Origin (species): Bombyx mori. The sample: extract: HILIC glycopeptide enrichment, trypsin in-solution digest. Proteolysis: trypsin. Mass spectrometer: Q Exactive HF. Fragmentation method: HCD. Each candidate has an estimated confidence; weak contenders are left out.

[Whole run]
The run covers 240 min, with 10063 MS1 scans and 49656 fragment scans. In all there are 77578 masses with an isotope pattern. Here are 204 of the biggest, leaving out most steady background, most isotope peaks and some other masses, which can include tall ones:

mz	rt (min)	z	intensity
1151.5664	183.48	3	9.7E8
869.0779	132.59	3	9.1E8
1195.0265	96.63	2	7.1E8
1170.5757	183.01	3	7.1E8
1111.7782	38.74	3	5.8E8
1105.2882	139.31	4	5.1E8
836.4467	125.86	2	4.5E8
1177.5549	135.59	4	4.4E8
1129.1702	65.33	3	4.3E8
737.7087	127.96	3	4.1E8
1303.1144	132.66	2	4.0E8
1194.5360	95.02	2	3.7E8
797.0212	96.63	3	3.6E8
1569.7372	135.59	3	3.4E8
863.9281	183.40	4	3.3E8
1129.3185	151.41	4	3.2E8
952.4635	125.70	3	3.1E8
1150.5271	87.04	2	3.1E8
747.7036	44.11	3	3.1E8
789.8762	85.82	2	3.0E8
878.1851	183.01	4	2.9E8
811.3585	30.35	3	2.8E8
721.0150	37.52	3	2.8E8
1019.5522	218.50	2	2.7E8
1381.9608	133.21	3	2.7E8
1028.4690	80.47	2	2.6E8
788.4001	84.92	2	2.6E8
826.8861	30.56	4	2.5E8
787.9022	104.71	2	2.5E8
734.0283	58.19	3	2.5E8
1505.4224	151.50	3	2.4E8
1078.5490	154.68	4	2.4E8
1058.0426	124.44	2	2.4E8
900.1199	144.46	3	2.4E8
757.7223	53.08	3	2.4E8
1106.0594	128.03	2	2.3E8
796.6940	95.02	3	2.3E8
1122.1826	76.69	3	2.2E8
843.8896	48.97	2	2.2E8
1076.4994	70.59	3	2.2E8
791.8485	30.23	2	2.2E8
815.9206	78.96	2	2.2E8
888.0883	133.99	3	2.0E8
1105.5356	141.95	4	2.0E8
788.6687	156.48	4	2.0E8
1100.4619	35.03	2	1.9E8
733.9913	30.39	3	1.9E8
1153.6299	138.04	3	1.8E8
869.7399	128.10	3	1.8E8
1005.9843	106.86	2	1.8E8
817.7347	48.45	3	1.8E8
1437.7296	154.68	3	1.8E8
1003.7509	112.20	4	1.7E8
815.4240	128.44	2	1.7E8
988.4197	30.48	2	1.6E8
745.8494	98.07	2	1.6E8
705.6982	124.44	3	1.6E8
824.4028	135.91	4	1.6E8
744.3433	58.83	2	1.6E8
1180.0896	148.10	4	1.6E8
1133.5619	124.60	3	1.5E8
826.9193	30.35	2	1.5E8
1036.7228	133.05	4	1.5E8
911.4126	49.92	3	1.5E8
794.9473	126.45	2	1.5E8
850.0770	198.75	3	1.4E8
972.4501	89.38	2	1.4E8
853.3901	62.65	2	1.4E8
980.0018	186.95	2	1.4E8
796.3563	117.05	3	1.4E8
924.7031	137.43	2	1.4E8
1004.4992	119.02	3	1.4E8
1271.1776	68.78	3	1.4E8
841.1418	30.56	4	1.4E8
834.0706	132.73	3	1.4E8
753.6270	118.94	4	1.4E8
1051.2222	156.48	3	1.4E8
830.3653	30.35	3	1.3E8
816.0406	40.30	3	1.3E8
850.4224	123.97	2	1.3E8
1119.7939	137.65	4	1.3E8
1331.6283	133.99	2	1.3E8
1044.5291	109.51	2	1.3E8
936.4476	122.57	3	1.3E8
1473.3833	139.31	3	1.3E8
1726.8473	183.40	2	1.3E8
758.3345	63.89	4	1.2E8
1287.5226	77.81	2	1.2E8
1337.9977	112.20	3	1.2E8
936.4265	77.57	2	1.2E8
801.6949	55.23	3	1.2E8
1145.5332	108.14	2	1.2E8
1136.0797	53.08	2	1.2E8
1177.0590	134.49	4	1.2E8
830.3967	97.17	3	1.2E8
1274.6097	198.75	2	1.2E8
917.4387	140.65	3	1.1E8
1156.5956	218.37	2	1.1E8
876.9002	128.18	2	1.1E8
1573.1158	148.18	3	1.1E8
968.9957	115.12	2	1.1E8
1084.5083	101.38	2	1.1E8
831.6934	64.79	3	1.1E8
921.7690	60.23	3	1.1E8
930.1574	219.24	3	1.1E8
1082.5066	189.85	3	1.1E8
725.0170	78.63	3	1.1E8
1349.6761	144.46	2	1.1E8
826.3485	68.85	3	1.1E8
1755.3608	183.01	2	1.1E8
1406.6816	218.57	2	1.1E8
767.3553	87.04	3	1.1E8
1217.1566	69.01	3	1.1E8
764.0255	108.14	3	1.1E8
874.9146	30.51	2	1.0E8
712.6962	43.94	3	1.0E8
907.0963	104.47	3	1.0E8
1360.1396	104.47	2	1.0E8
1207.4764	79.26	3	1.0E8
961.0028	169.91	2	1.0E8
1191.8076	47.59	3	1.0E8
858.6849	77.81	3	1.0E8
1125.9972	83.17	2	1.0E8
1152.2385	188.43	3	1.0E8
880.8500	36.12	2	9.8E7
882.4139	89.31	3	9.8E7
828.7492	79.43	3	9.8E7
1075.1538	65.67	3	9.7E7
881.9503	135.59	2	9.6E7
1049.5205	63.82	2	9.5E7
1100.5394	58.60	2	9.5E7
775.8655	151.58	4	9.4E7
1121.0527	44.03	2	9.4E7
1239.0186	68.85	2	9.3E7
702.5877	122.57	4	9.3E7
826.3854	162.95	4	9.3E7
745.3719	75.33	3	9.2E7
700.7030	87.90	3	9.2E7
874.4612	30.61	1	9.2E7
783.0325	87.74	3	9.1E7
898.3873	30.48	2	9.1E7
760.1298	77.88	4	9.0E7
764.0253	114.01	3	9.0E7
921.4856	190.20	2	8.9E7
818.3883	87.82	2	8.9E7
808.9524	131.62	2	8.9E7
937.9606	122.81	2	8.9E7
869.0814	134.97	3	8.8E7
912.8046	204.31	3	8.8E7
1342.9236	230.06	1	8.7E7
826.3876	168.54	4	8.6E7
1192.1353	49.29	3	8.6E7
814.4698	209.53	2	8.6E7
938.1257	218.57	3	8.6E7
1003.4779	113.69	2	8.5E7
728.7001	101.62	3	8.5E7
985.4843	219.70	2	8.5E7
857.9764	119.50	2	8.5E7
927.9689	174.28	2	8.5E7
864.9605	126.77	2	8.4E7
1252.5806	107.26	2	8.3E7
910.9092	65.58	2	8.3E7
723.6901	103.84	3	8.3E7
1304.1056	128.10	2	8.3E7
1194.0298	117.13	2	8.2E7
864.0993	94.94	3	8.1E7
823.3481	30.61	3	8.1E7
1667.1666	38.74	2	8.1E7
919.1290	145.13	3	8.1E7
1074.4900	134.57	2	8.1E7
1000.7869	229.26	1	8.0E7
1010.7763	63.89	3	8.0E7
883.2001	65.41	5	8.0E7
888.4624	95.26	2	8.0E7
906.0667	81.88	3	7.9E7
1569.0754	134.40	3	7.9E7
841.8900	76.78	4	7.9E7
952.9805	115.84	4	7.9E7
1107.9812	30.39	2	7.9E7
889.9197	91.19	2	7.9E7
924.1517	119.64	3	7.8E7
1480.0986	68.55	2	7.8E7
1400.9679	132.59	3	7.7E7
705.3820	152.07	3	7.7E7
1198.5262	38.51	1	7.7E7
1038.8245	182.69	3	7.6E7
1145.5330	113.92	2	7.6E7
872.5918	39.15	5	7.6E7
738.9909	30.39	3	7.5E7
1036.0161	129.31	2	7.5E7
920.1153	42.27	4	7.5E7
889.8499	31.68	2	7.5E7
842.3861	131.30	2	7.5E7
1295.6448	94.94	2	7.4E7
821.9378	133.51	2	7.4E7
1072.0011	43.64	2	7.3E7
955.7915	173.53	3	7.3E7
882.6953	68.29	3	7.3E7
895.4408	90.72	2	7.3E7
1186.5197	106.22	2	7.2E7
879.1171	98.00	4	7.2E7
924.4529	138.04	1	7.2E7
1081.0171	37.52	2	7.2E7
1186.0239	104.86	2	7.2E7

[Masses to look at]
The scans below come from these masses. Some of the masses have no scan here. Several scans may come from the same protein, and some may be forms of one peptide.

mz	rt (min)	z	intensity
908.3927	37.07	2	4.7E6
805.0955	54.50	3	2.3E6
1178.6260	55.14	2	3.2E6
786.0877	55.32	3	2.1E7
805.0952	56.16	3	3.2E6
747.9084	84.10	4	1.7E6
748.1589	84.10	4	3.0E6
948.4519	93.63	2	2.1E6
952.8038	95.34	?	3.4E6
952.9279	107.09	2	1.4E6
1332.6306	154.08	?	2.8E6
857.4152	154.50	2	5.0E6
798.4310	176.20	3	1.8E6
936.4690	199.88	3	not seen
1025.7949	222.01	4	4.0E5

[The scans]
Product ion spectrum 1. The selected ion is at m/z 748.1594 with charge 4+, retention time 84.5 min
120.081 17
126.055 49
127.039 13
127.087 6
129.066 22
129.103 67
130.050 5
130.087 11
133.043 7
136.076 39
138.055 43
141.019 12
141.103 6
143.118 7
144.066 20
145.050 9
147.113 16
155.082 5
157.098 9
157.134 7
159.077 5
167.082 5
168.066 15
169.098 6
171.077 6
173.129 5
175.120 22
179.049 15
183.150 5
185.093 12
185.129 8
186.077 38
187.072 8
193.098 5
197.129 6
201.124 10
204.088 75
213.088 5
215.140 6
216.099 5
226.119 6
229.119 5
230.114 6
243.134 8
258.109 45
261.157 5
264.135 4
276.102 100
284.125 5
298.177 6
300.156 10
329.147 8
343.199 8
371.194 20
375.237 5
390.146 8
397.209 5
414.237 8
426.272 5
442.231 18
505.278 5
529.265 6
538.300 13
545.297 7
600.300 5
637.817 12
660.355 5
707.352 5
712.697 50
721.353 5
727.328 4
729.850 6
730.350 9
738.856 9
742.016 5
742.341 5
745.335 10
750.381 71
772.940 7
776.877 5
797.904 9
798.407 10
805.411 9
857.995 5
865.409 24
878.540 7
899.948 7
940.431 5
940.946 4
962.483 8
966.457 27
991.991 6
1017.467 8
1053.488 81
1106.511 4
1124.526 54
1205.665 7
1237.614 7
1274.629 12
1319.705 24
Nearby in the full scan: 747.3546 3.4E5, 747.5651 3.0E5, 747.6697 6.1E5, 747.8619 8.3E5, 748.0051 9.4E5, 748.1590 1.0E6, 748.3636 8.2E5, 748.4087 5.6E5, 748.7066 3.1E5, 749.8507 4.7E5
Top candidate: SPLKPIEIKPSPAADVAPSQSDSKPETAK with an M+1 precursor, 90%
Explained peaks: y1-H2O (129.103) | y1-NH3 (130.087) | y1 (147.113) | a2 (157.098) | b2-H2O (167.082) | b2 (185.093) | y2-NH3 (201.124) | b3 (298.177) | b4 (426.272) | y5 (545.297) | y18+++ (600.300) | y12++ (637.817) | b15++ (772.940) | b17++ (857.995) | b8 (878.540) | y18++ (899.948) | y9 (962.483) | y20++ (991.991) | y12 (1274.629)

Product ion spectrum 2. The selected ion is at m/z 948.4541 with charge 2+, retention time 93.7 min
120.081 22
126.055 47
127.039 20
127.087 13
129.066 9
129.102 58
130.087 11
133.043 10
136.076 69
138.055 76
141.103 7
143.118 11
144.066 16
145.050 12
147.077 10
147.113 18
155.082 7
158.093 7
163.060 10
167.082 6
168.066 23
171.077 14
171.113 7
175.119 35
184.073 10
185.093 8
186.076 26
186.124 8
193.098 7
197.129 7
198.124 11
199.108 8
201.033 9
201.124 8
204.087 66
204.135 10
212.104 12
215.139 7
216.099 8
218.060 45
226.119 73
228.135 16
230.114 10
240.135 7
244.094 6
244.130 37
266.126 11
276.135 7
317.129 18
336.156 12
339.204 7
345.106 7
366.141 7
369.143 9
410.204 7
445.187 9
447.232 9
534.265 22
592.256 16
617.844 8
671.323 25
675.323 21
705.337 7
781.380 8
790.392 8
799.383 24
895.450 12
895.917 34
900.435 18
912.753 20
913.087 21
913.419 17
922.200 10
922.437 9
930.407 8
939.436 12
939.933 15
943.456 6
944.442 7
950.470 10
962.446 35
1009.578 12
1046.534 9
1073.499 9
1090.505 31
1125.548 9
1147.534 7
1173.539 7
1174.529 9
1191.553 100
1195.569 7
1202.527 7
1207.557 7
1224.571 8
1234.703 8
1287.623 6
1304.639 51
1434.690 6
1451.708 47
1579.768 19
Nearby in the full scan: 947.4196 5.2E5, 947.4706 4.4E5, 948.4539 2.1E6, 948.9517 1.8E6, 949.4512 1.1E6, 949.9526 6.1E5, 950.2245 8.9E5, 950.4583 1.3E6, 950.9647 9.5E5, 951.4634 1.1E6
Top candidate: GC[+57.0215]VQFITQYQHSSGQR, 99%
Explained peaks: F immonium (120.081) | C(cam) immonium (133.043) | Y immonium (136.076) | y1-NH3 (158.093) | y1 (175.119) | b2 (218.060) | b3 (317.129) | b4 (445.187) | y4 (447.232) | y5 (534.265) | b5 (592.256) | y6 (671.323) | b6 (705.337) | y7-H2O (781.380) | y13++ (790.392) | y7 (799.383) | precursor-H2O++ (939.436) | precursor-NH3++ (939.933) | y8-H2O (944.442) | y8 (962.446) | y9 (1090.505) | y10-H2O (1173.539) | y10-NH3 (1174.529) | y10 (1191.553) | b10-H2O (1207.557) | y11 (1304.639) | y12-NH3 (1434.690) | y12 (1451.708) | y13 (1579.768)

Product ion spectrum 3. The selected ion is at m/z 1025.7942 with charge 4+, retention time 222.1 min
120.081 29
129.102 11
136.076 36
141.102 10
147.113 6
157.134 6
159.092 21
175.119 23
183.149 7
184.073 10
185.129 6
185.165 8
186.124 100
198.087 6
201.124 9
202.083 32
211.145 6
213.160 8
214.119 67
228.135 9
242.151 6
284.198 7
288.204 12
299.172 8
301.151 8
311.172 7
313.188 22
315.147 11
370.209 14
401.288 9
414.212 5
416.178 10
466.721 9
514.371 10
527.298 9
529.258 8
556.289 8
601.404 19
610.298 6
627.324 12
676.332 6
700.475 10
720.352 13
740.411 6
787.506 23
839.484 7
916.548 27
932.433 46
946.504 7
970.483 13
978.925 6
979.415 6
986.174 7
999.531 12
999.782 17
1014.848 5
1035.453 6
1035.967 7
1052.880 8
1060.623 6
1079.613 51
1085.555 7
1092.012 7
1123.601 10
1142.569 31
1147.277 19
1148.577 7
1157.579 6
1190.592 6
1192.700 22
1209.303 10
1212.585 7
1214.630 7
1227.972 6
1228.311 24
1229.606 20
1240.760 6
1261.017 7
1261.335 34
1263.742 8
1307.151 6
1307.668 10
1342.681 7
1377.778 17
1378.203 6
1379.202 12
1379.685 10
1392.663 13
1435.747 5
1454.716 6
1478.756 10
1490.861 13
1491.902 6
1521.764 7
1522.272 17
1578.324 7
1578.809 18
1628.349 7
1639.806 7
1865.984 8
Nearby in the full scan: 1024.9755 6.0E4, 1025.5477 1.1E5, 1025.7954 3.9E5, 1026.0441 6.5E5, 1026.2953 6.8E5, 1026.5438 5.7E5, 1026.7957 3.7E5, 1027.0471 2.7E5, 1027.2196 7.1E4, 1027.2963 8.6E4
Top candidate: SNVDLFFYVMGSSHENELILQSVLNALYESVSLLLR, 99%
Explained peaks: F immonium (120.081) | Y immonium (136.076) | y1 (175.119) | b2-H2O (184.073) | b2 (202.083) | y2 (288.204) | int. LNA (299.172) | b3 (301.151) | y3 (401.288) | b4 (416.178) | y4 (514.371) | b5 (529.258) | y5 (601.404) | b6 (676.332) | y6 (700.475) | y7 (787.506) | y8 (916.548) | b17++ (978.925) | y9 (1079.613) | b19++ (1092.012) | y10 (1192.700) | b21++ (1212.585) | y11 (1263.742) | y12 (1377.778) | b26++ (1454.716) | y13 (1490.861)

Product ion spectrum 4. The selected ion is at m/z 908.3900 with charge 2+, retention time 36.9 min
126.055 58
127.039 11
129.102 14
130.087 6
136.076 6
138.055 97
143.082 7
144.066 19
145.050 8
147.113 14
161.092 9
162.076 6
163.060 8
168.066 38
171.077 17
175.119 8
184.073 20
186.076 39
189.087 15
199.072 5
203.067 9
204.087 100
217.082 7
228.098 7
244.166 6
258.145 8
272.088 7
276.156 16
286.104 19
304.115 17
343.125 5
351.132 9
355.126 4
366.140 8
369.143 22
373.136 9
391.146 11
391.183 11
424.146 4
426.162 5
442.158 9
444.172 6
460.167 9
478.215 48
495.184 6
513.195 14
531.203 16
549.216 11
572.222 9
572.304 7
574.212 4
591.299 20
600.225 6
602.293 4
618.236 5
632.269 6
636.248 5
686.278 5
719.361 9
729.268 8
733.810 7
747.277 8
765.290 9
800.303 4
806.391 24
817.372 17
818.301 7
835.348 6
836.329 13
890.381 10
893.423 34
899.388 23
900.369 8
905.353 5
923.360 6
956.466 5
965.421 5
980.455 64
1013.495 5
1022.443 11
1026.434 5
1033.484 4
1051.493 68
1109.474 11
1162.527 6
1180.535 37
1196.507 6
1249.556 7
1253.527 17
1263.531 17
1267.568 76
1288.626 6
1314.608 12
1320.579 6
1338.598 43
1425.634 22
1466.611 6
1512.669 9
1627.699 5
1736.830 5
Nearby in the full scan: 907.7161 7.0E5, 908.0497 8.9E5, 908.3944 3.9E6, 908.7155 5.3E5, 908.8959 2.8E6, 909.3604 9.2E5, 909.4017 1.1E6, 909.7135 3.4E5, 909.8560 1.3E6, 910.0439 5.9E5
Top candidate: STDSSASEASSSQISDEK, 99%
Explained peaks: y1-H2O (129.102) | y1-NH3 (130.087) | y1 (147.113) | a2 (161.092) | b2-H2O (171.077) | b2 (189.087) | int. TD-H2O (199.072) | int. DS (203.067) | int. TD (217.082) | y2-H2O (258.145) | y2 (276.156) | b3-H2O (286.104) | b3 (304.115) | b4-H2O (373.136) | b4 (391.146) | y3 (391.183) | b5-H2O (460.167) | y4 (478.215) | b6-H2O (531.203) | b6 (549.216) | y5 (591.299) | b7-H2O (618.236) | b7 (636.248) | y6 (719.361) | b8-H2O (747.277) | b8 (765.290) | y7 (806.391) | b9 (836.329) | y8 (893.423) | precursor-H2O++ (899.388) | b10-H2O (905.353) | b10 (923.360) | y9 (980.455) | y10-H2O (1033.484) | y10 (1051.493) | y11-H2O (1162.527) | y11 (1180.535) | y12-H2O (1249.556) | y12 (1267.568) | y13 (1338.598) | y14 (1425.634) | y15 (1512.669) | y16 (1627.699)

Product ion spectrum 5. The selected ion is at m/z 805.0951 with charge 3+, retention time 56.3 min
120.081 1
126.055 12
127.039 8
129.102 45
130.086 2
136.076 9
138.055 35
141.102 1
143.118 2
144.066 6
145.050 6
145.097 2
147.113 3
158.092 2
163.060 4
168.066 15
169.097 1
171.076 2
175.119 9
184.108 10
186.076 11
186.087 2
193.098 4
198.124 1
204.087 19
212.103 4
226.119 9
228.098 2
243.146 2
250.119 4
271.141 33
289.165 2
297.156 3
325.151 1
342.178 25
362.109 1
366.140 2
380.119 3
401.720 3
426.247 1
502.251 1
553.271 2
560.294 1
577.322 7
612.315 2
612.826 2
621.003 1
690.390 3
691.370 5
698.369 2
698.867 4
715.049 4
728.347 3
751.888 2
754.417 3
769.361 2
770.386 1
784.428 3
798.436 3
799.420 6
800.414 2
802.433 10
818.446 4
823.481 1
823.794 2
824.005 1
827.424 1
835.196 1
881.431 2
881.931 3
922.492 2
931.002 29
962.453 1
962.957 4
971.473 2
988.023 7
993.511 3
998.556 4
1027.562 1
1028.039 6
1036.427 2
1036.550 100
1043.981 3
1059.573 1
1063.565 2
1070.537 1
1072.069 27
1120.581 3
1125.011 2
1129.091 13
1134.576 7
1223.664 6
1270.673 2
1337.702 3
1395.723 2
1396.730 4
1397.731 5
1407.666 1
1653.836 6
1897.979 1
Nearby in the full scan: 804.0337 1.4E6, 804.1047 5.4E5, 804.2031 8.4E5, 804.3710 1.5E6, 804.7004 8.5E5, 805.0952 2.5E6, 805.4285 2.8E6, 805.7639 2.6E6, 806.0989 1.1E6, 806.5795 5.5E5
Top candidate: [+57.0215]-VNAPNPQQQRPGAPVPQPPAHR, 75%
Explained peaks: a1 (129.102) | int. AP-CO (141.102) | y1-NH3 (158.092) | int. AP (169.097) | y1 (175.119) | int. PN-CO (184.108) | int. NA (186.087) | int. PQ-CO (198.124) | int. PN (212.103) | int. PQ (226.119) | a2 (243.146) | b2 (271.141) | y5++ (289.165) | b3-NH3 (325.151) | b3 (342.178) | y7++ (401.720) | b5 (553.271) | y5-NH3 (560.294) | y5 (577.322) | y13++ (690.390) | y19+++ (691.370) | y20+++ (715.049) | y14++ (754.417) | precursor-NH3+++ (799.420) | y7 (802.433) | y15++ (818.446) | y17-NH3++ (922.492) | y17++ (931.002) | y18++ (988.023) | y9 (998.556) | y19-NH3++ (1028.039) | y19++ (1036.550) | y20-NH3++ (1063.565) | y20++ (1072.069) | y21-NH3++ (1120.581) | y21++ (1129.091) | y12 (1223.664)

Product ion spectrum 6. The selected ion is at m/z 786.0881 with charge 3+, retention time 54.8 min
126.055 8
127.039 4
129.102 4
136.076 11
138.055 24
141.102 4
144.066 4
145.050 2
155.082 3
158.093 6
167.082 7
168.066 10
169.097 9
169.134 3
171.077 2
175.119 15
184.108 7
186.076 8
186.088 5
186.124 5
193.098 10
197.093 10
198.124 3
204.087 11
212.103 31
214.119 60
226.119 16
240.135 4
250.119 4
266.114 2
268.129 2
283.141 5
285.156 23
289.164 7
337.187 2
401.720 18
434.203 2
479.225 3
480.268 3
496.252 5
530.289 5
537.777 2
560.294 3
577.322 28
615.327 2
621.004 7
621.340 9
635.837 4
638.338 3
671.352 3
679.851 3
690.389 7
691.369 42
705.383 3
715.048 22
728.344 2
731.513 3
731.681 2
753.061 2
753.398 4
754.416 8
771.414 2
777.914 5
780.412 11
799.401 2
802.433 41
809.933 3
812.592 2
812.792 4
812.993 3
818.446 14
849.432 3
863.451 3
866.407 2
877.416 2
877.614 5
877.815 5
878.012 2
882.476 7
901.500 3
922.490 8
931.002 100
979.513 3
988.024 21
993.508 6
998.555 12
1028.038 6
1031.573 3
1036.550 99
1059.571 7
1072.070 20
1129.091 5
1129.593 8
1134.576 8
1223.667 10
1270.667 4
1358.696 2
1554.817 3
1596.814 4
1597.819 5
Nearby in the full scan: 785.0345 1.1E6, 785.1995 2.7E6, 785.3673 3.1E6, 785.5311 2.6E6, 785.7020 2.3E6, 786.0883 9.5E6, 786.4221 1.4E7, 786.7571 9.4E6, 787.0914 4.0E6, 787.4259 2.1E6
Top candidate: VNAPNPQQQRPGAPVPQPPAHR, 99%
Explained peaks: int. AP-CO (141.102) | int. PG (155.082) | y1-NH3 (158.093) | int. AP (169.097) | y1 (175.119) | int. PN-CO (184.108) | int. NA (186.088) | a2 (186.124) | b2-NH3 (197.093) | int. PQ-CO (198.124) | int. PN (212.103) | b2 (214.119) | int. PQ (226.119) | b3-NH3 (268.129) | int. NAP (283.141) | b3 (285.156) | y5++ (289.164) | y7++ (401.720) | b5-NH3 (479.225) | y4 (480.268) | b5 (496.252) | y5-NH3 (560.294) | y5 (577.322) | int. PQQQR (638.338) | b13++ (679.851) | y13++ (690.389) | y19+++ (691.369) | y6 (705.383) | y20+++ (715.048) | y21+++ (753.061) | y21+++ iso1 (753.398) | y14++ (754.416) | b15++ (777.914) | precursor-NH3+++ (780.412) | y7 (802.433) | y15-NH3++ (809.933) | y15++ (818.446) | y16++ (882.476) | y8 (901.500) | y17-NH3++ (922.490) | y17++ (931.002) | y18-NH3++ (979.513) | y18++ (988.024) | y9 (998.555) | y19-NH3++ (1028.038) | y19++ (1036.550) | y20++ (1072.070) | y21++ (1129.091) | y21++ iso1 (1129.593) | y12 (1223.667) | b13 (1358.696) | b15 (1554.817)

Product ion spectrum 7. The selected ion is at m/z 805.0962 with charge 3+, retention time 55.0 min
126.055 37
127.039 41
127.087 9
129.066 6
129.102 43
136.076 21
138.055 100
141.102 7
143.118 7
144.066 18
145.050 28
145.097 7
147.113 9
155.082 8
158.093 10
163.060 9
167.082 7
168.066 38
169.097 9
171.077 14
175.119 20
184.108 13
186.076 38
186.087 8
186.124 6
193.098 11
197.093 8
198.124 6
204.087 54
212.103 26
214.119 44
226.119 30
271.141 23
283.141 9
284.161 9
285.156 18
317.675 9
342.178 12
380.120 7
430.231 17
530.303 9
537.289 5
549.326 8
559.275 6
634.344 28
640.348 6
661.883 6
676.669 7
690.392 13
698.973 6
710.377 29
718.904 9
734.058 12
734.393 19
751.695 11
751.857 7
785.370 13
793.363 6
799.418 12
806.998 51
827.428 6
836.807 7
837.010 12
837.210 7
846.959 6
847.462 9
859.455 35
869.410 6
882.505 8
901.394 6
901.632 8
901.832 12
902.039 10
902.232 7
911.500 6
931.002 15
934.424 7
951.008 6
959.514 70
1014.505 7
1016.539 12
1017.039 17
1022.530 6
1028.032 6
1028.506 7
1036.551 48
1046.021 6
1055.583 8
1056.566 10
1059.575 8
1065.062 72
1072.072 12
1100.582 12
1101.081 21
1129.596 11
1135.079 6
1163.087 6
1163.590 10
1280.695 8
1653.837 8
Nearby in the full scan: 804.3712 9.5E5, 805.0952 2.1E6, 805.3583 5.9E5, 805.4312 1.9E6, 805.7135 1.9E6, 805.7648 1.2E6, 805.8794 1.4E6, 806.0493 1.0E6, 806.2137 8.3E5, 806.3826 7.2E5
Compared with scan 6, this peptide measures about 57.02 Da heavier. Shared peaks include scan 6's b2, b3 and y1. Moved by the same mass, divided by the ion's charge: scan 6's y4 to 537.289, y5 to 634.344, y5++ to 317.675, y7 to 859.455, y7++ to 430.231.
Top candidate: VNAPNPQQQRPGAPVPQPPAH[+57.0215]R, 70%
Explained peaks: y1-NH3 (158.093) | y1 (175.119) | a2 (186.124) | b2-NH3 (197.093) | b2 (214.119) | int. PGA (226.119) | int. NAP (283.141) | b3 (285.156) | y5++ (317.675) | y7++ (430.231) | y4 (537.289) | y5 (634.344) | y19+++ (710.377) | y13++ (718.904) | y20+++ (734.058) | y20+++ iso1 (734.393) | precursor-NH3+++ (799.418) | y15++ (846.959) | y15++ iso1 (847.462) | y7 (859.455) | y17-NH3++ (951.008) | y17++ (959.514) | y18++ (1016.539) | y18++ iso1 (1017.039) | y9 (1055.583) | y19++ (1065.062) | y20++ (1100.582) | y20++ iso1 (1101.081) | y12 (1280.695)

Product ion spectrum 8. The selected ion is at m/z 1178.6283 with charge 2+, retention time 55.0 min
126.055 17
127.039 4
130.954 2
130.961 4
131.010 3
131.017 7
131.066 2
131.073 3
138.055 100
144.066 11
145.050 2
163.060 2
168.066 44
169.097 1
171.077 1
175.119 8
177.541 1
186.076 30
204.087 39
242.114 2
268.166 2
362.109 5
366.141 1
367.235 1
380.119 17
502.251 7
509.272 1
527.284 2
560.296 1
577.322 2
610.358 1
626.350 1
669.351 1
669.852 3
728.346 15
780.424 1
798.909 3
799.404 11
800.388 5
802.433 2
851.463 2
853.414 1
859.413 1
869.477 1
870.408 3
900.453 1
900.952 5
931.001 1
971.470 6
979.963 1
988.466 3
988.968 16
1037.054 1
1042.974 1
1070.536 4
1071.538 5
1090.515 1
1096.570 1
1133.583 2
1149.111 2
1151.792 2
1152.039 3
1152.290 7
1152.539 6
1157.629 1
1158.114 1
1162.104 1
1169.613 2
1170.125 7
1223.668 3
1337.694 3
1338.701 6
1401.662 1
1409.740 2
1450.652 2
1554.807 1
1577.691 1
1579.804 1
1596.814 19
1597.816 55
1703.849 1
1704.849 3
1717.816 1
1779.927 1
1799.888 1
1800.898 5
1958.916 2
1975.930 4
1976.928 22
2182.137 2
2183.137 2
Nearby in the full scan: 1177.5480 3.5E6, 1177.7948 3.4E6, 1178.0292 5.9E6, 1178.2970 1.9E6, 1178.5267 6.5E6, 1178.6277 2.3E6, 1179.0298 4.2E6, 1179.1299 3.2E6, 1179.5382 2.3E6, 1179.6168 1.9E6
The same neutral mass as scan 6, at another charge and at about the same time. Recurring here: that scan's b15, y1, y5, y7, y12 and y17++.
Top candidate: VNAPNPQQQRPGAPVPQPPAHR, 60%
Explained peaks: y1 (175.119) | y5-NH3 (560.296) | y5 (577.322) | y7 (802.433) | y17++ (931.001) | b10 (1133.583) | precursor-H2O++ (1169.613) | y12 (1223.668) | b15 (1554.807) | b17 (1779.927) | b21 (2182.137) | b21 iso1 (2183.137)

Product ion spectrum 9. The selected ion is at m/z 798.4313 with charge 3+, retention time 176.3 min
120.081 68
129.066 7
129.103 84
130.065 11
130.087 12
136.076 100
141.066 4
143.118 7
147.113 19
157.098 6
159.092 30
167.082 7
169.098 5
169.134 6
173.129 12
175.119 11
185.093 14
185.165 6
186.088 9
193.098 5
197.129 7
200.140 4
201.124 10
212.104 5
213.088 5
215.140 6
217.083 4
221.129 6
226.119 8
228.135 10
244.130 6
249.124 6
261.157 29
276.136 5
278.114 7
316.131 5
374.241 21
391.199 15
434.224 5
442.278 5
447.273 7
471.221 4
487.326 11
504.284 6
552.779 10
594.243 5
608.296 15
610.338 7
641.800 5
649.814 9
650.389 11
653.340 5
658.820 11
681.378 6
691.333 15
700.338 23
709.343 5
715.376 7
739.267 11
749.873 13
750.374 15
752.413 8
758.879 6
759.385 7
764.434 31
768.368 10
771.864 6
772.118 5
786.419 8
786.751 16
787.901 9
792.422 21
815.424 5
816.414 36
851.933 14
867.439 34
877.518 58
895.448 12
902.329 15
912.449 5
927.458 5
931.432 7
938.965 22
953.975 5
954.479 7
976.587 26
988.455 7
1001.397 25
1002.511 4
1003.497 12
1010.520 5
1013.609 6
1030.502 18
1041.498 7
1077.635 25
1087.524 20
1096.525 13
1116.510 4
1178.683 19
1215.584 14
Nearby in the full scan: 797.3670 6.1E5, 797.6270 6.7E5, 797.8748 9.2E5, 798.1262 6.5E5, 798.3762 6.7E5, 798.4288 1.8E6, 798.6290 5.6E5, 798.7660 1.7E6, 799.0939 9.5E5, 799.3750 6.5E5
Top candidate: VPLHYAADYGQTTVLNYLLNK, 99%
Explained peaks: y1-H2O (129.103) | y1-NH3 (130.087) | Y immonium (136.076) | y1 (147.113) | a2 (169.134) | int. TV-CO (173.129) | int. GQ (186.088) | b2 (197.129) | int. LN-CO (200.140) | int. TV (201.124) | int. LN (228.135) | y2-NH3 (244.130) | y2 (261.157) | int. NY (278.114) | y3 (374.241) | int. LNY (391.199) | b8++ (434.224) | b4 (447.273) | y4 (487.326) | int. LNYL (504.284) | b11++ (608.296) | b5 (610.338) | b12-H2O++ (649.814) | y5 (650.389) | int. PLHYAA (653.340) | b12++ (658.820) | b6 (681.378) | b13-H2O++ (700.338) | b13++ (709.343) | b14-H2O++ (749.873) | b14-H2O++ iso1 (750.374) | b7 (752.413) | b14++ (758.879) | b14++ iso1 (759.385) | y6 (764.434) | precursor-H2O+++ (792.422) | b15++ (815.424) | b8 (867.439) | y7 (877.518) | b17++ (953.975) | b17++ iso1 (954.479) | y8 (976.587) | a9 (1002.511) | b18++ (1010.520) | b9 (1030.502) | y9 (1077.635) | b10 (1087.524) | y10 (1178.683) | b11 (1215.584)

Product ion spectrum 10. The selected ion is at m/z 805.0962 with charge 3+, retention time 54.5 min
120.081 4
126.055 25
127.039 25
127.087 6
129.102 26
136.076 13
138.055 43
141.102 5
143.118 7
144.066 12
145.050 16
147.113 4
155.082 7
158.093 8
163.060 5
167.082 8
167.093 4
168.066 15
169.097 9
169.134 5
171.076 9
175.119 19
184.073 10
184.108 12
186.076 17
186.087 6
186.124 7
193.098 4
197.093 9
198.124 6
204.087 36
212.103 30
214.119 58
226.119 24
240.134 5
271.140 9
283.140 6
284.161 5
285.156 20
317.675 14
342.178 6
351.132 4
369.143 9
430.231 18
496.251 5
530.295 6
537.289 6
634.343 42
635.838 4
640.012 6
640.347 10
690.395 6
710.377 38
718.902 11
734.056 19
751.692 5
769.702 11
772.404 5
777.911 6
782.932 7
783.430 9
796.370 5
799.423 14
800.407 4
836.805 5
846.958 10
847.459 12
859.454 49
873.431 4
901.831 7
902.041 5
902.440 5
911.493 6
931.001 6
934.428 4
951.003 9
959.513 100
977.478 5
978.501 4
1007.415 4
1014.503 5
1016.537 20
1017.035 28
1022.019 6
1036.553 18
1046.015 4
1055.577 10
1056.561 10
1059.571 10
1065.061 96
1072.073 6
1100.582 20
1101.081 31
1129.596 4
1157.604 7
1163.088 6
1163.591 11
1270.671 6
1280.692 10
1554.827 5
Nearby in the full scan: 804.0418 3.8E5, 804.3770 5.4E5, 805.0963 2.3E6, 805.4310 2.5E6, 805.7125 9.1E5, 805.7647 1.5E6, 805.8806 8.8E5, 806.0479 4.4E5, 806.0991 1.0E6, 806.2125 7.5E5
Compared with scan 6, the neutral mass is about 57.02 Da heavier. The peaks in common include scan 6's b2, b3, b5, b15, b15++ and y1. Moved by the same mass, divided by the ion's charge: that scan's y4 to 537.289, y5 to 634.343, y5++ to 317.675, y7 to 859.454, y7++ to 430.231.
Top candidate: VNAPNPQQQRPGAPVPQPPAH[+57.0215]R, 70%
Explained peaks: int. PG-CO (127.087) | int. AP-CO (141.102) | int. PG (155.082) | y1-NH3 (158.093) | int. AP (169.097) | y1 (175.119) | int. PN-CO (184.108) | int. NA (186.087) | a2 (186.124) | b2-NH3 (197.093) | int. PQ-CO (198.124) | int. PN (212.103) | b2 (214.119) | int. PQ (226.119) | int. NAP (283.140) | b3 (285.156) | y5++ (317.675) | y7++ (430.231) | b5 (496.251) | y4 (537.289) | y5 (634.343) | y19+++ (710.377) | y13++ (718.902) | y20+++ (734.056) | b15++ (777.911) | y14++ (782.932) | y14++ iso1 (783.430) | precursor-NH3+++ (799.423) | y15++ (846.958) | y15++ iso1 (847.459) | y7 (859.454) | y17-NH3++ (951.003) | y17++ (959.513) | b9 (977.478) | y18++ (1016.537) | y18++ iso1 (1017.035) | y9 (1055.577) | y19++ (1065.061) | y20++ (1100.582) | y20++ iso1 (1101.081) | y21++ (1157.604) | y12 (1280.692) | b15 (1554.827)

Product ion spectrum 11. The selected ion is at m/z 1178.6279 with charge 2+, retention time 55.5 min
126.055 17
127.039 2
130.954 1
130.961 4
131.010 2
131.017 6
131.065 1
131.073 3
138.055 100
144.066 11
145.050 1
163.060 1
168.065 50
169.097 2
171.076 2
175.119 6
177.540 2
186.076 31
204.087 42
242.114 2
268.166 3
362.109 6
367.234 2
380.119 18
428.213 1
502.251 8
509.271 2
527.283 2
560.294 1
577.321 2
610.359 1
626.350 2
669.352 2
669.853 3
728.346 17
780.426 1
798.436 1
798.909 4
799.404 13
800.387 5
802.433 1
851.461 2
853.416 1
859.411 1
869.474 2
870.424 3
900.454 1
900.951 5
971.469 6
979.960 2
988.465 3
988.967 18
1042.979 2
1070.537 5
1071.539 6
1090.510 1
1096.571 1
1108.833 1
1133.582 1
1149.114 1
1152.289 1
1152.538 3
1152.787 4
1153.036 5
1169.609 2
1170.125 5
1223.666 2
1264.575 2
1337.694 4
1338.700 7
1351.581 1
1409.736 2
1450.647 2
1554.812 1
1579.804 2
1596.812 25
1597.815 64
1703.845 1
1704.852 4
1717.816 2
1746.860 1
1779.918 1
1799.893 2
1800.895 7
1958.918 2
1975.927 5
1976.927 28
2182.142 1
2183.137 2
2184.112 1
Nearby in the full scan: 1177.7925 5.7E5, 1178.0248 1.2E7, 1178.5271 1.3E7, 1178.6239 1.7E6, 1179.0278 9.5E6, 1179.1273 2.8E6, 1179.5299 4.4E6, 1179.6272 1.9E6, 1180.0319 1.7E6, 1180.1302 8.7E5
Same neutral mass as scan 6, at another charge. Shared peaks include that scan's b15, y1, y5, y7 and y12.
Top candidate: VNAPNPQQQRPGAPVPQPPAHR, 60%
Explained peaks: y1 (175.119) | y5-NH3 (560.294) | y5 (577.321) | y7 (802.433) | b10 (1133.582) | precursor-H2O++ (1169.609) | y12 (1223.666) | b15 (1554.812) | b17 (1779.918) | b21 (2182.142) | b21 iso1 (2183.137)

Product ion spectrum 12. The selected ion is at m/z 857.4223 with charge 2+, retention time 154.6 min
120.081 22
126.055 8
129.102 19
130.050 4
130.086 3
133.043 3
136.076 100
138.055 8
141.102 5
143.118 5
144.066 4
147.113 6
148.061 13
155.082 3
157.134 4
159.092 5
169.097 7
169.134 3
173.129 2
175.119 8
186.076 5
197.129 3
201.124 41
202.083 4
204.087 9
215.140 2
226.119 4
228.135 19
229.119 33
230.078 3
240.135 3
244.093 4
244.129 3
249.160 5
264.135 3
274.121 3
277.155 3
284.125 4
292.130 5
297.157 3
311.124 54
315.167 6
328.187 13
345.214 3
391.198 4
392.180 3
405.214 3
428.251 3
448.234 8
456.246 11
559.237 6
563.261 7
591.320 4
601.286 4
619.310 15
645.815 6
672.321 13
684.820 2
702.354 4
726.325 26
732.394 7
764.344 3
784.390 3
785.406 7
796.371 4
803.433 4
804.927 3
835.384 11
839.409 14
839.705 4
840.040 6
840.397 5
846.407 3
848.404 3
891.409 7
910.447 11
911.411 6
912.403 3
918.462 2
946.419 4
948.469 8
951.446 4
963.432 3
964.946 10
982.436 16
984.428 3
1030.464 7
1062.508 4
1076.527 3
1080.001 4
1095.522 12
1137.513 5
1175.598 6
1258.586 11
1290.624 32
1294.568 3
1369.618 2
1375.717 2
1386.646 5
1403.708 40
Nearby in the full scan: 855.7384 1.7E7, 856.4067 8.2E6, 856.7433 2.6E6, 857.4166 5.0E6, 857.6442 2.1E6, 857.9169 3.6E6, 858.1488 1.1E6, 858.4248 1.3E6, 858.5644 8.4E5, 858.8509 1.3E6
Top candidate: DIVQYIADKEDIYE, 99%
Explained peaks: y1-H2O (130.050) | Y immonium (136.076) | y1 (148.061) | a2 (201.124) | int. VQ (228.135) | b2 (229.119) | int. DK (244.129) | int. YI-CO (249.160) | int. QY-CO (264.135) | int. YI (277.155) | int. QY (292.130) | y2 (311.124) | int. ADK (315.167) | b3 (328.187) | int. VQY (391.198) | int. DIY (392.180) | int. QYI (405.214) | a4 (428.251) | b4 (456.246) | b5 (619.310) | b11++ (645.815) | y11-H2O++ (684.820) | b12++ (702.354) | b6 (732.394) | y6 (796.371) | b7 (803.433) | precursor-H2O++ (848.404) | b8 (918.462) | y8 (982.436) | y9 (1095.522) | b10 (1175.598) | y10 (1258.586) | b11 (1290.624) | y11-NH3 (1369.618) | a12 (1375.717) | y11 (1386.646) | b12 (1403.708)

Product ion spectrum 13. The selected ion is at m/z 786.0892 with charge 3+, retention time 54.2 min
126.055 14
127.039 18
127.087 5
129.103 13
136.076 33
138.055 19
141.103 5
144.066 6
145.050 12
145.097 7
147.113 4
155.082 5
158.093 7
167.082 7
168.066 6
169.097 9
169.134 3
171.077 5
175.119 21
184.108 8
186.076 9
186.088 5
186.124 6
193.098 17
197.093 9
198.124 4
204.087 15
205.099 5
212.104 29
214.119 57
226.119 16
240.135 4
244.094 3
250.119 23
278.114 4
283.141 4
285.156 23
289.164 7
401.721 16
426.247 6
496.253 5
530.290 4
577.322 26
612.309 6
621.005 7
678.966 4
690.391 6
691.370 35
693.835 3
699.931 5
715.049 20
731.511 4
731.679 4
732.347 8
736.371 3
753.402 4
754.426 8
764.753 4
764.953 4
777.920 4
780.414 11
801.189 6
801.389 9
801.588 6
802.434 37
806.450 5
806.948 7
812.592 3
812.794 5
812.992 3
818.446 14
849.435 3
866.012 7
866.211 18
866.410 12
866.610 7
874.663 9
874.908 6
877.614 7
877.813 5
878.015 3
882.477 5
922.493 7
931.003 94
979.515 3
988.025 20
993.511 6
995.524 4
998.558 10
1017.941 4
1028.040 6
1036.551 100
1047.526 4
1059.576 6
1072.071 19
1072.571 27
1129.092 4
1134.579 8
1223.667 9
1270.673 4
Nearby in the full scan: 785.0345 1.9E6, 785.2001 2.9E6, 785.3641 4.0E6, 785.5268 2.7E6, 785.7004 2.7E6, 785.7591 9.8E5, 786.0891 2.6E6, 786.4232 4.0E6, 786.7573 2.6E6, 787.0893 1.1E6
The same precursor as scan 6. Shared peaks include that scan's y16++, y17++, y18++, y19++, y19+++, y20++, y20+++ and y21++.
Top candidate: VNAPNPQQQRPGAPVPQPPAHR, 99%
Explained peaks: int. PG-CO (127.087) | int. AP-CO (141.103) | int. PG (155.082) | y1-NH3 (158.093) | int. AP (169.097) | y1 (175.119) | int. PN-CO (184.108) | int. NA (186.088) | a2 (186.124) | b2-NH3 (197.093) | int. PQ-CO (198.124) | int. PN (212.104) | b2 (214.119) | int. PQ (226.119) | int. NAP (283.141) | b3 (285.156) | y5++ (289.164) | y7++ (401.721) | b5 (496.253) | y5 (577.322) | y13++ (690.391) | y19+++ (691.370) | y20+++ (715.049) | b15++ (777.920) | precursor-NH3+++ (780.414) | y7 (802.434) | y15++ (818.446) | y16++ (882.477) | y17-NH3++ (922.493) | y17++ (931.003) | y18-NH3++ (979.515) | y18++ (988.025) | y9 (998.558) | y19-NH3++ (1028.040) | y19++ (1036.551) | y20++ (1072.071) | y20++ iso1 (1072.571) | y21++ (1129.092) | y12 (1223.667)

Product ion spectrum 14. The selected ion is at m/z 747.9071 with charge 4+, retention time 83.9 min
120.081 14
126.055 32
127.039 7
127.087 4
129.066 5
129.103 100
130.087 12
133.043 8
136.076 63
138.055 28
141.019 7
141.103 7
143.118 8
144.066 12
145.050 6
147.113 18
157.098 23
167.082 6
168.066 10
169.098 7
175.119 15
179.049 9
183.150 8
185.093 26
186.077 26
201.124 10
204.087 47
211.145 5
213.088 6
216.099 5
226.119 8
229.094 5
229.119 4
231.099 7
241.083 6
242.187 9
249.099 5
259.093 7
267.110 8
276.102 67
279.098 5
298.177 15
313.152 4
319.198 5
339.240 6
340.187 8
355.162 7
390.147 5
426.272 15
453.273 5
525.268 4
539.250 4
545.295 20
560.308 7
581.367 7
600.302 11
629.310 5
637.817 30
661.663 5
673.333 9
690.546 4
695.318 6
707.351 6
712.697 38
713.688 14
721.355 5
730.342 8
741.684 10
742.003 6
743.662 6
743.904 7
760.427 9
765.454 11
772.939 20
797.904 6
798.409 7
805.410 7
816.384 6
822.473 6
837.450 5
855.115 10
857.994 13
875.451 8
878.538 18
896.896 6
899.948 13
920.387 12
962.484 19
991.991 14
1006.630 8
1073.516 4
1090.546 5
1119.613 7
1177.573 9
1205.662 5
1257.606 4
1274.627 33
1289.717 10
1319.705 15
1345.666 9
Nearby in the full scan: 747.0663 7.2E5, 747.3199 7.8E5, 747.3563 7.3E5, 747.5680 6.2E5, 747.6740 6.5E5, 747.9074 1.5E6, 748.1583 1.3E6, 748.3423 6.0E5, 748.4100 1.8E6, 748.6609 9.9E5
Top candidate: SPLKPIEIKPSPAADVAPSQSDSKPETAK, 99%
Explained peaks: y1-H2O (129.103) | y1-NH3 (130.087) | y1 (147.113) | a2 (157.098) | b2-H2O (167.082) | b2 (185.093) | y2-NH3 (201.124) | b3 (298.177) | int. PSQ (313.152) | y3 (319.198) | int. PLK (339.240) | int. PIE (340.187) | int. PAAD (355.162) | b4 (426.272) | int. PIEI (453.273) | int. PAADVA (525.268) | int. PSPAAD (539.250) | y5 (545.295) | int. PIEIK (581.367) | y18+++ (600.302) | y19+++ (629.310) | y12++ (637.817) | y20+++ (661.663) | y13++ (673.333) | y7 (760.427) | b7 (765.454) | b15++ (772.939) | b16++ (822.473) | y25+++ (855.115) | b17++ (857.994) | y8 (875.451) | b8 (878.538) | y18++ (899.948) | y9 (962.484) | y20++ (991.991) | b9 (1006.630) | y10-NH3 (1073.516) | y10 (1090.546) | y11 (1177.573) | y12-NH3 (1257.606) | y12 (1274.627) | y13 (1345.666)

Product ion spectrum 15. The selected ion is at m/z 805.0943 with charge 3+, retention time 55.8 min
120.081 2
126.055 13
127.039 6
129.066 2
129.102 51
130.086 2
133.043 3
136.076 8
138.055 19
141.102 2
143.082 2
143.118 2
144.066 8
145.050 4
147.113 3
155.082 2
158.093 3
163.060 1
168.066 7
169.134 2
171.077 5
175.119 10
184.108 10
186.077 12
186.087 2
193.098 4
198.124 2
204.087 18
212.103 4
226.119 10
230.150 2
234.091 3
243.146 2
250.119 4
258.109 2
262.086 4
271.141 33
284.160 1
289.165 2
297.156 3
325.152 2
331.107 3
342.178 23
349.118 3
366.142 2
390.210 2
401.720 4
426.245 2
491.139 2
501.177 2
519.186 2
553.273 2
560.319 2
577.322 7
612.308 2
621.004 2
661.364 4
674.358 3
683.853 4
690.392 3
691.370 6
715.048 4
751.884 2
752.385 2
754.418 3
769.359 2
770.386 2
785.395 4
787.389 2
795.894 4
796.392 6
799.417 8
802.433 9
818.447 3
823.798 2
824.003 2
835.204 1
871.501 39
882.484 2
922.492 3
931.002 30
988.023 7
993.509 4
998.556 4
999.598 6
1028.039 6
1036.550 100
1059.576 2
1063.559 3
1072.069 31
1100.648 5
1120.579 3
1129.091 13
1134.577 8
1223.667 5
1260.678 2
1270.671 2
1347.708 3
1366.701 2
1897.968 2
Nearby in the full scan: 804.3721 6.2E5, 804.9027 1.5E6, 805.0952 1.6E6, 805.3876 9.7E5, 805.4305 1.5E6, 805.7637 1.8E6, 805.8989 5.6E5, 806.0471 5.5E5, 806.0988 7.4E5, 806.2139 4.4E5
Compared with scan 13, the neutral mass is about 57.02 Da heavier. Recurring here: scan 13's y16++, y17++, y18++, y19++, y19+++, y20++, y20+++ and y21++. Moved by the same mass: that scan's b2 to 271.141, b3 to 342.178, b5 to 553.273.
Top candidate: [+57.0215]-VNAPNPQQQRPGAPVPQPPAHR, 70%
Explained peaks: int. GA (129.066) | a1 (129.102) | int. PG (155.082) | y1-NH3 (158.093) | y1 (175.119) | int. PN-CO (184.108) | int. NA (186.087) | int. PQ-CO (198.124) | int. PN (212.103) | int. PQ (226.119) | a2 (243.146) | b2 (271.141) | y5++ (289.165) | b3-NH3 (325.152) | b3 (342.178) | y7++ (401.720) | b5 (553.273) | y5 (577.322) | y13++ (690.392) | y19+++ (691.370) | y20+++ (715.048) | y14++ (754.418) | precursor-NH3+++ (799.417) | y7 (802.433) | y15++ (818.447) | y16++ (882.484) | y17-NH3++ (922.492) | y17++ (931.002) | y18++ (988.023) | y9 (998.556) | y19-NH3++ (1028.039) | y19++ (1036.550) | y20-NH3++ (1063.559) | y20++ (1072.069) | y21-NH3++ (1120.579) | y21++ (1129.091) | y12 (1223.667)

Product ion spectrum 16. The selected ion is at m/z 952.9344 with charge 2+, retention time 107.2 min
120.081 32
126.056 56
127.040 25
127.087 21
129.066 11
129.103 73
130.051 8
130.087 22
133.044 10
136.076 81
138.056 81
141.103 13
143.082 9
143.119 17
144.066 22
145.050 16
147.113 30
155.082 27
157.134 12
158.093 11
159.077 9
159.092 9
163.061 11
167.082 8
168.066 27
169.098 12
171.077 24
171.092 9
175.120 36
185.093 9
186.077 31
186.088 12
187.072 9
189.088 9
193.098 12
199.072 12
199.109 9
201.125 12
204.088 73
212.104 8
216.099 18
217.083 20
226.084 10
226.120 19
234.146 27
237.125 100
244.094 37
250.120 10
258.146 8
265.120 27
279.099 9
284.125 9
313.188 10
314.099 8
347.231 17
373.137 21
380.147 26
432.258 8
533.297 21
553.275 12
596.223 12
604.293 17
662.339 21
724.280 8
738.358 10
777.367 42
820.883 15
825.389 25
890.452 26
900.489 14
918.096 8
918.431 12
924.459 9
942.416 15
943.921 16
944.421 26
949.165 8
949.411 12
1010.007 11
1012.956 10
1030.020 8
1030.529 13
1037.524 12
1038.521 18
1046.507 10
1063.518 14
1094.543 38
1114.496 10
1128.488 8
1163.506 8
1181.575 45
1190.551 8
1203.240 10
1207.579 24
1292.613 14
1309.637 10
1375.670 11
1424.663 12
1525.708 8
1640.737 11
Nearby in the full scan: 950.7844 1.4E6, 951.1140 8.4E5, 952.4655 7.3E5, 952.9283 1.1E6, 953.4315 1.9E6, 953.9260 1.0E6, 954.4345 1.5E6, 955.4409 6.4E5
Top candidate: TYDTDQSGFIDEGELSK, 99%
Explained peaks: F immonium (120.081) | y1-H2O (129.103) | y1-NH3 (130.087) | Y immonium (136.076) | y1 (147.113) | y2 (234.146) | a2 (237.125) | b2 (265.120) | y3 (347.231) | b3 (380.147) | y5 (533.297) | b5 (596.223) | y6 (662.339) | b6 (724.280) | y7 (777.367) | y8 (890.452) | precursor-H2O++ (943.921) | precursor-NH3++ (944.421) | y9 (1037.524) | y10 (1094.543) | b10 (1128.488) | y11 (1181.575) | y12-NH3 (1292.613) | y12 (1309.637) | y13 (1424.663) | y14 (1525.708) | y15 (1640.737)

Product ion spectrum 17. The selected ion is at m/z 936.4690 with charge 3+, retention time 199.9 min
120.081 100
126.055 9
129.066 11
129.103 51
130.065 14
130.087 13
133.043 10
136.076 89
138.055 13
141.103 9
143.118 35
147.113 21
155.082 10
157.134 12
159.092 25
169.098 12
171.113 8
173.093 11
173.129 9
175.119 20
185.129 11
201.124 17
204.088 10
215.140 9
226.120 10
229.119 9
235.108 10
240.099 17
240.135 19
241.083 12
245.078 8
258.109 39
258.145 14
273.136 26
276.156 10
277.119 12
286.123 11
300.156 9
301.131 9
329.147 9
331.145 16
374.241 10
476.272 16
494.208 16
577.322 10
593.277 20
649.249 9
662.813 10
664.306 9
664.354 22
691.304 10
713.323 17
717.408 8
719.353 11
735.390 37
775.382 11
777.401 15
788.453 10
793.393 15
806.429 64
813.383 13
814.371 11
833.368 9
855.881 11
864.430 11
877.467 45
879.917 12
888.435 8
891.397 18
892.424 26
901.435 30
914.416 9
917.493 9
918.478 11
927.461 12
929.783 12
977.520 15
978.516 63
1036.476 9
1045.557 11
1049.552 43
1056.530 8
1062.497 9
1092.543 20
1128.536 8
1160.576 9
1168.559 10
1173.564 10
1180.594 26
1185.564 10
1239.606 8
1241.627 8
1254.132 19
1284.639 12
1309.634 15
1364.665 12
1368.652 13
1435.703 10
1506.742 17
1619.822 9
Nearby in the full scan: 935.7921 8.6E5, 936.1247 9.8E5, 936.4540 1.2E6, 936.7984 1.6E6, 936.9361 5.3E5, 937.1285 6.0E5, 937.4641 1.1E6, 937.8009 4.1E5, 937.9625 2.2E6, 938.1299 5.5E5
Top candidate: NWGDAAVSLHHIAAGFDQEAAAVVMAR, 90%
Explained peaks: F immonium (120.081) | W immonium (159.092) | y1 (175.119) | a2 (273.136) | b2 (301.131) | y4 (476.272) | y7 (717.408) | y8 (788.453) | y9 (917.493) | y10 (1045.557) | y11 (1160.576) | y25++ (1254.132) | y13 (1364.665) | y14 (1435.703) | y15 (1506.742) | y16 (1619.822)
Probable co-eluting peptide: EKLC[+57.0215]YVALDFEQEMATAAASTSLEK, charge 3, m/z 935.79; its peaks: y1 (147.113) | b2 (258.145) | y2 (276.156) | y5 (577.322) | y6 (664.354) | y7 (735.390) | b6 (793.393) | y8 (806.429) | b7 (864.430) | y9 (877.467) | b8 (977.520) | y10 (978.516) | y11 (1049.552) | b9 (1092.543) | y12 (1180.594) | b10 (1239.606) | y13 (1309.634) | b11 (1368.652)

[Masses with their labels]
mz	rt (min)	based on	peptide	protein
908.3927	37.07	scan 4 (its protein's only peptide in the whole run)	STDSSASEASSSQISDEK	BSD domain-containing protein (A0A8R2R6R6) (rests on one peptide)
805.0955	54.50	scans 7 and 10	VNAPNPQQQRPGAPVPQPPAH[+57.0215]R (uncertain)	Protein transport protein SEC23 (A0A8R1WF59), if the peptide is right
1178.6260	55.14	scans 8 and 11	VNAPNPQQQRPGAPVPQPPAHR (uncertain)	Protein transport protein SEC23 (A0A8R1WF59), if the peptide is right
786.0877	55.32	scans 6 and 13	VNAPNPQQQRPGAPVPQPPAHR	Protein transport protein SEC23 (A0A8R1WF59)
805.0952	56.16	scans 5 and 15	[+57.0215]-VNAPNPQQQRPGAPVPQPPAHR (uncertain)	Protein transport protein SEC23 (A0A8R1WF59), if the peptide is right
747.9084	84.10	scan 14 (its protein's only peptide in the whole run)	SPLKPIEIKPSPAADVAPSQSDSKPETAK	Uncharacterized protein (A0A8R2C5M2) (rests on one peptide)
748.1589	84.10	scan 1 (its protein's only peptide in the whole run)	SPLKPIEIKPSPAADVAPSQSDSKPETAK with an M+1 precursor	Uncharacterized protein (A0A8R2C5M2) (rests on one peptide)
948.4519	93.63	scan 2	GC[+57.0215]VQFITQYQHSSGQR	Protein transport protein SEC23 (A0A8R1WF59)
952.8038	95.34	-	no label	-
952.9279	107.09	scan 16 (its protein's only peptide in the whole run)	TYDTDQSGFIDEGELSK	EF-hand domain-containing protein (A0A8R2LYK2) (rests on one peptide)
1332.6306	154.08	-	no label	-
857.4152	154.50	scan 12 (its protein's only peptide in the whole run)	DIVQYIADKEDIYE	Acyl carrier protein (Q1HPL9) (rests on one peptide)
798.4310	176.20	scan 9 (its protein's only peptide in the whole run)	VPLHYAADYGQTTVLNYLLNK	Myotrophin (A0A8R2AM00) (rests on one peptide)
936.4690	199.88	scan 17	NWGDAAVSLHHIAAGFDQEAAAVVMAR	Protein transport protein SEC23 (A0A8R1WF59)
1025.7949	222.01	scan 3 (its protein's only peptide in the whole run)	SNVDLFFYVMGSSHENELILQSVLNALYESVSLLLR	COPZ (rests on one peptide)

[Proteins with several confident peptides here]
- Scans 2, 6, 13 and 17: 3 peptides of Protein transport protein SEC23 (A0A8R1WF59). These scans cover residues 209-230, 478-493 and 503-529 of its 773 residues. Scans 5, 7, 8, 10, 11 and 15 may belong here too.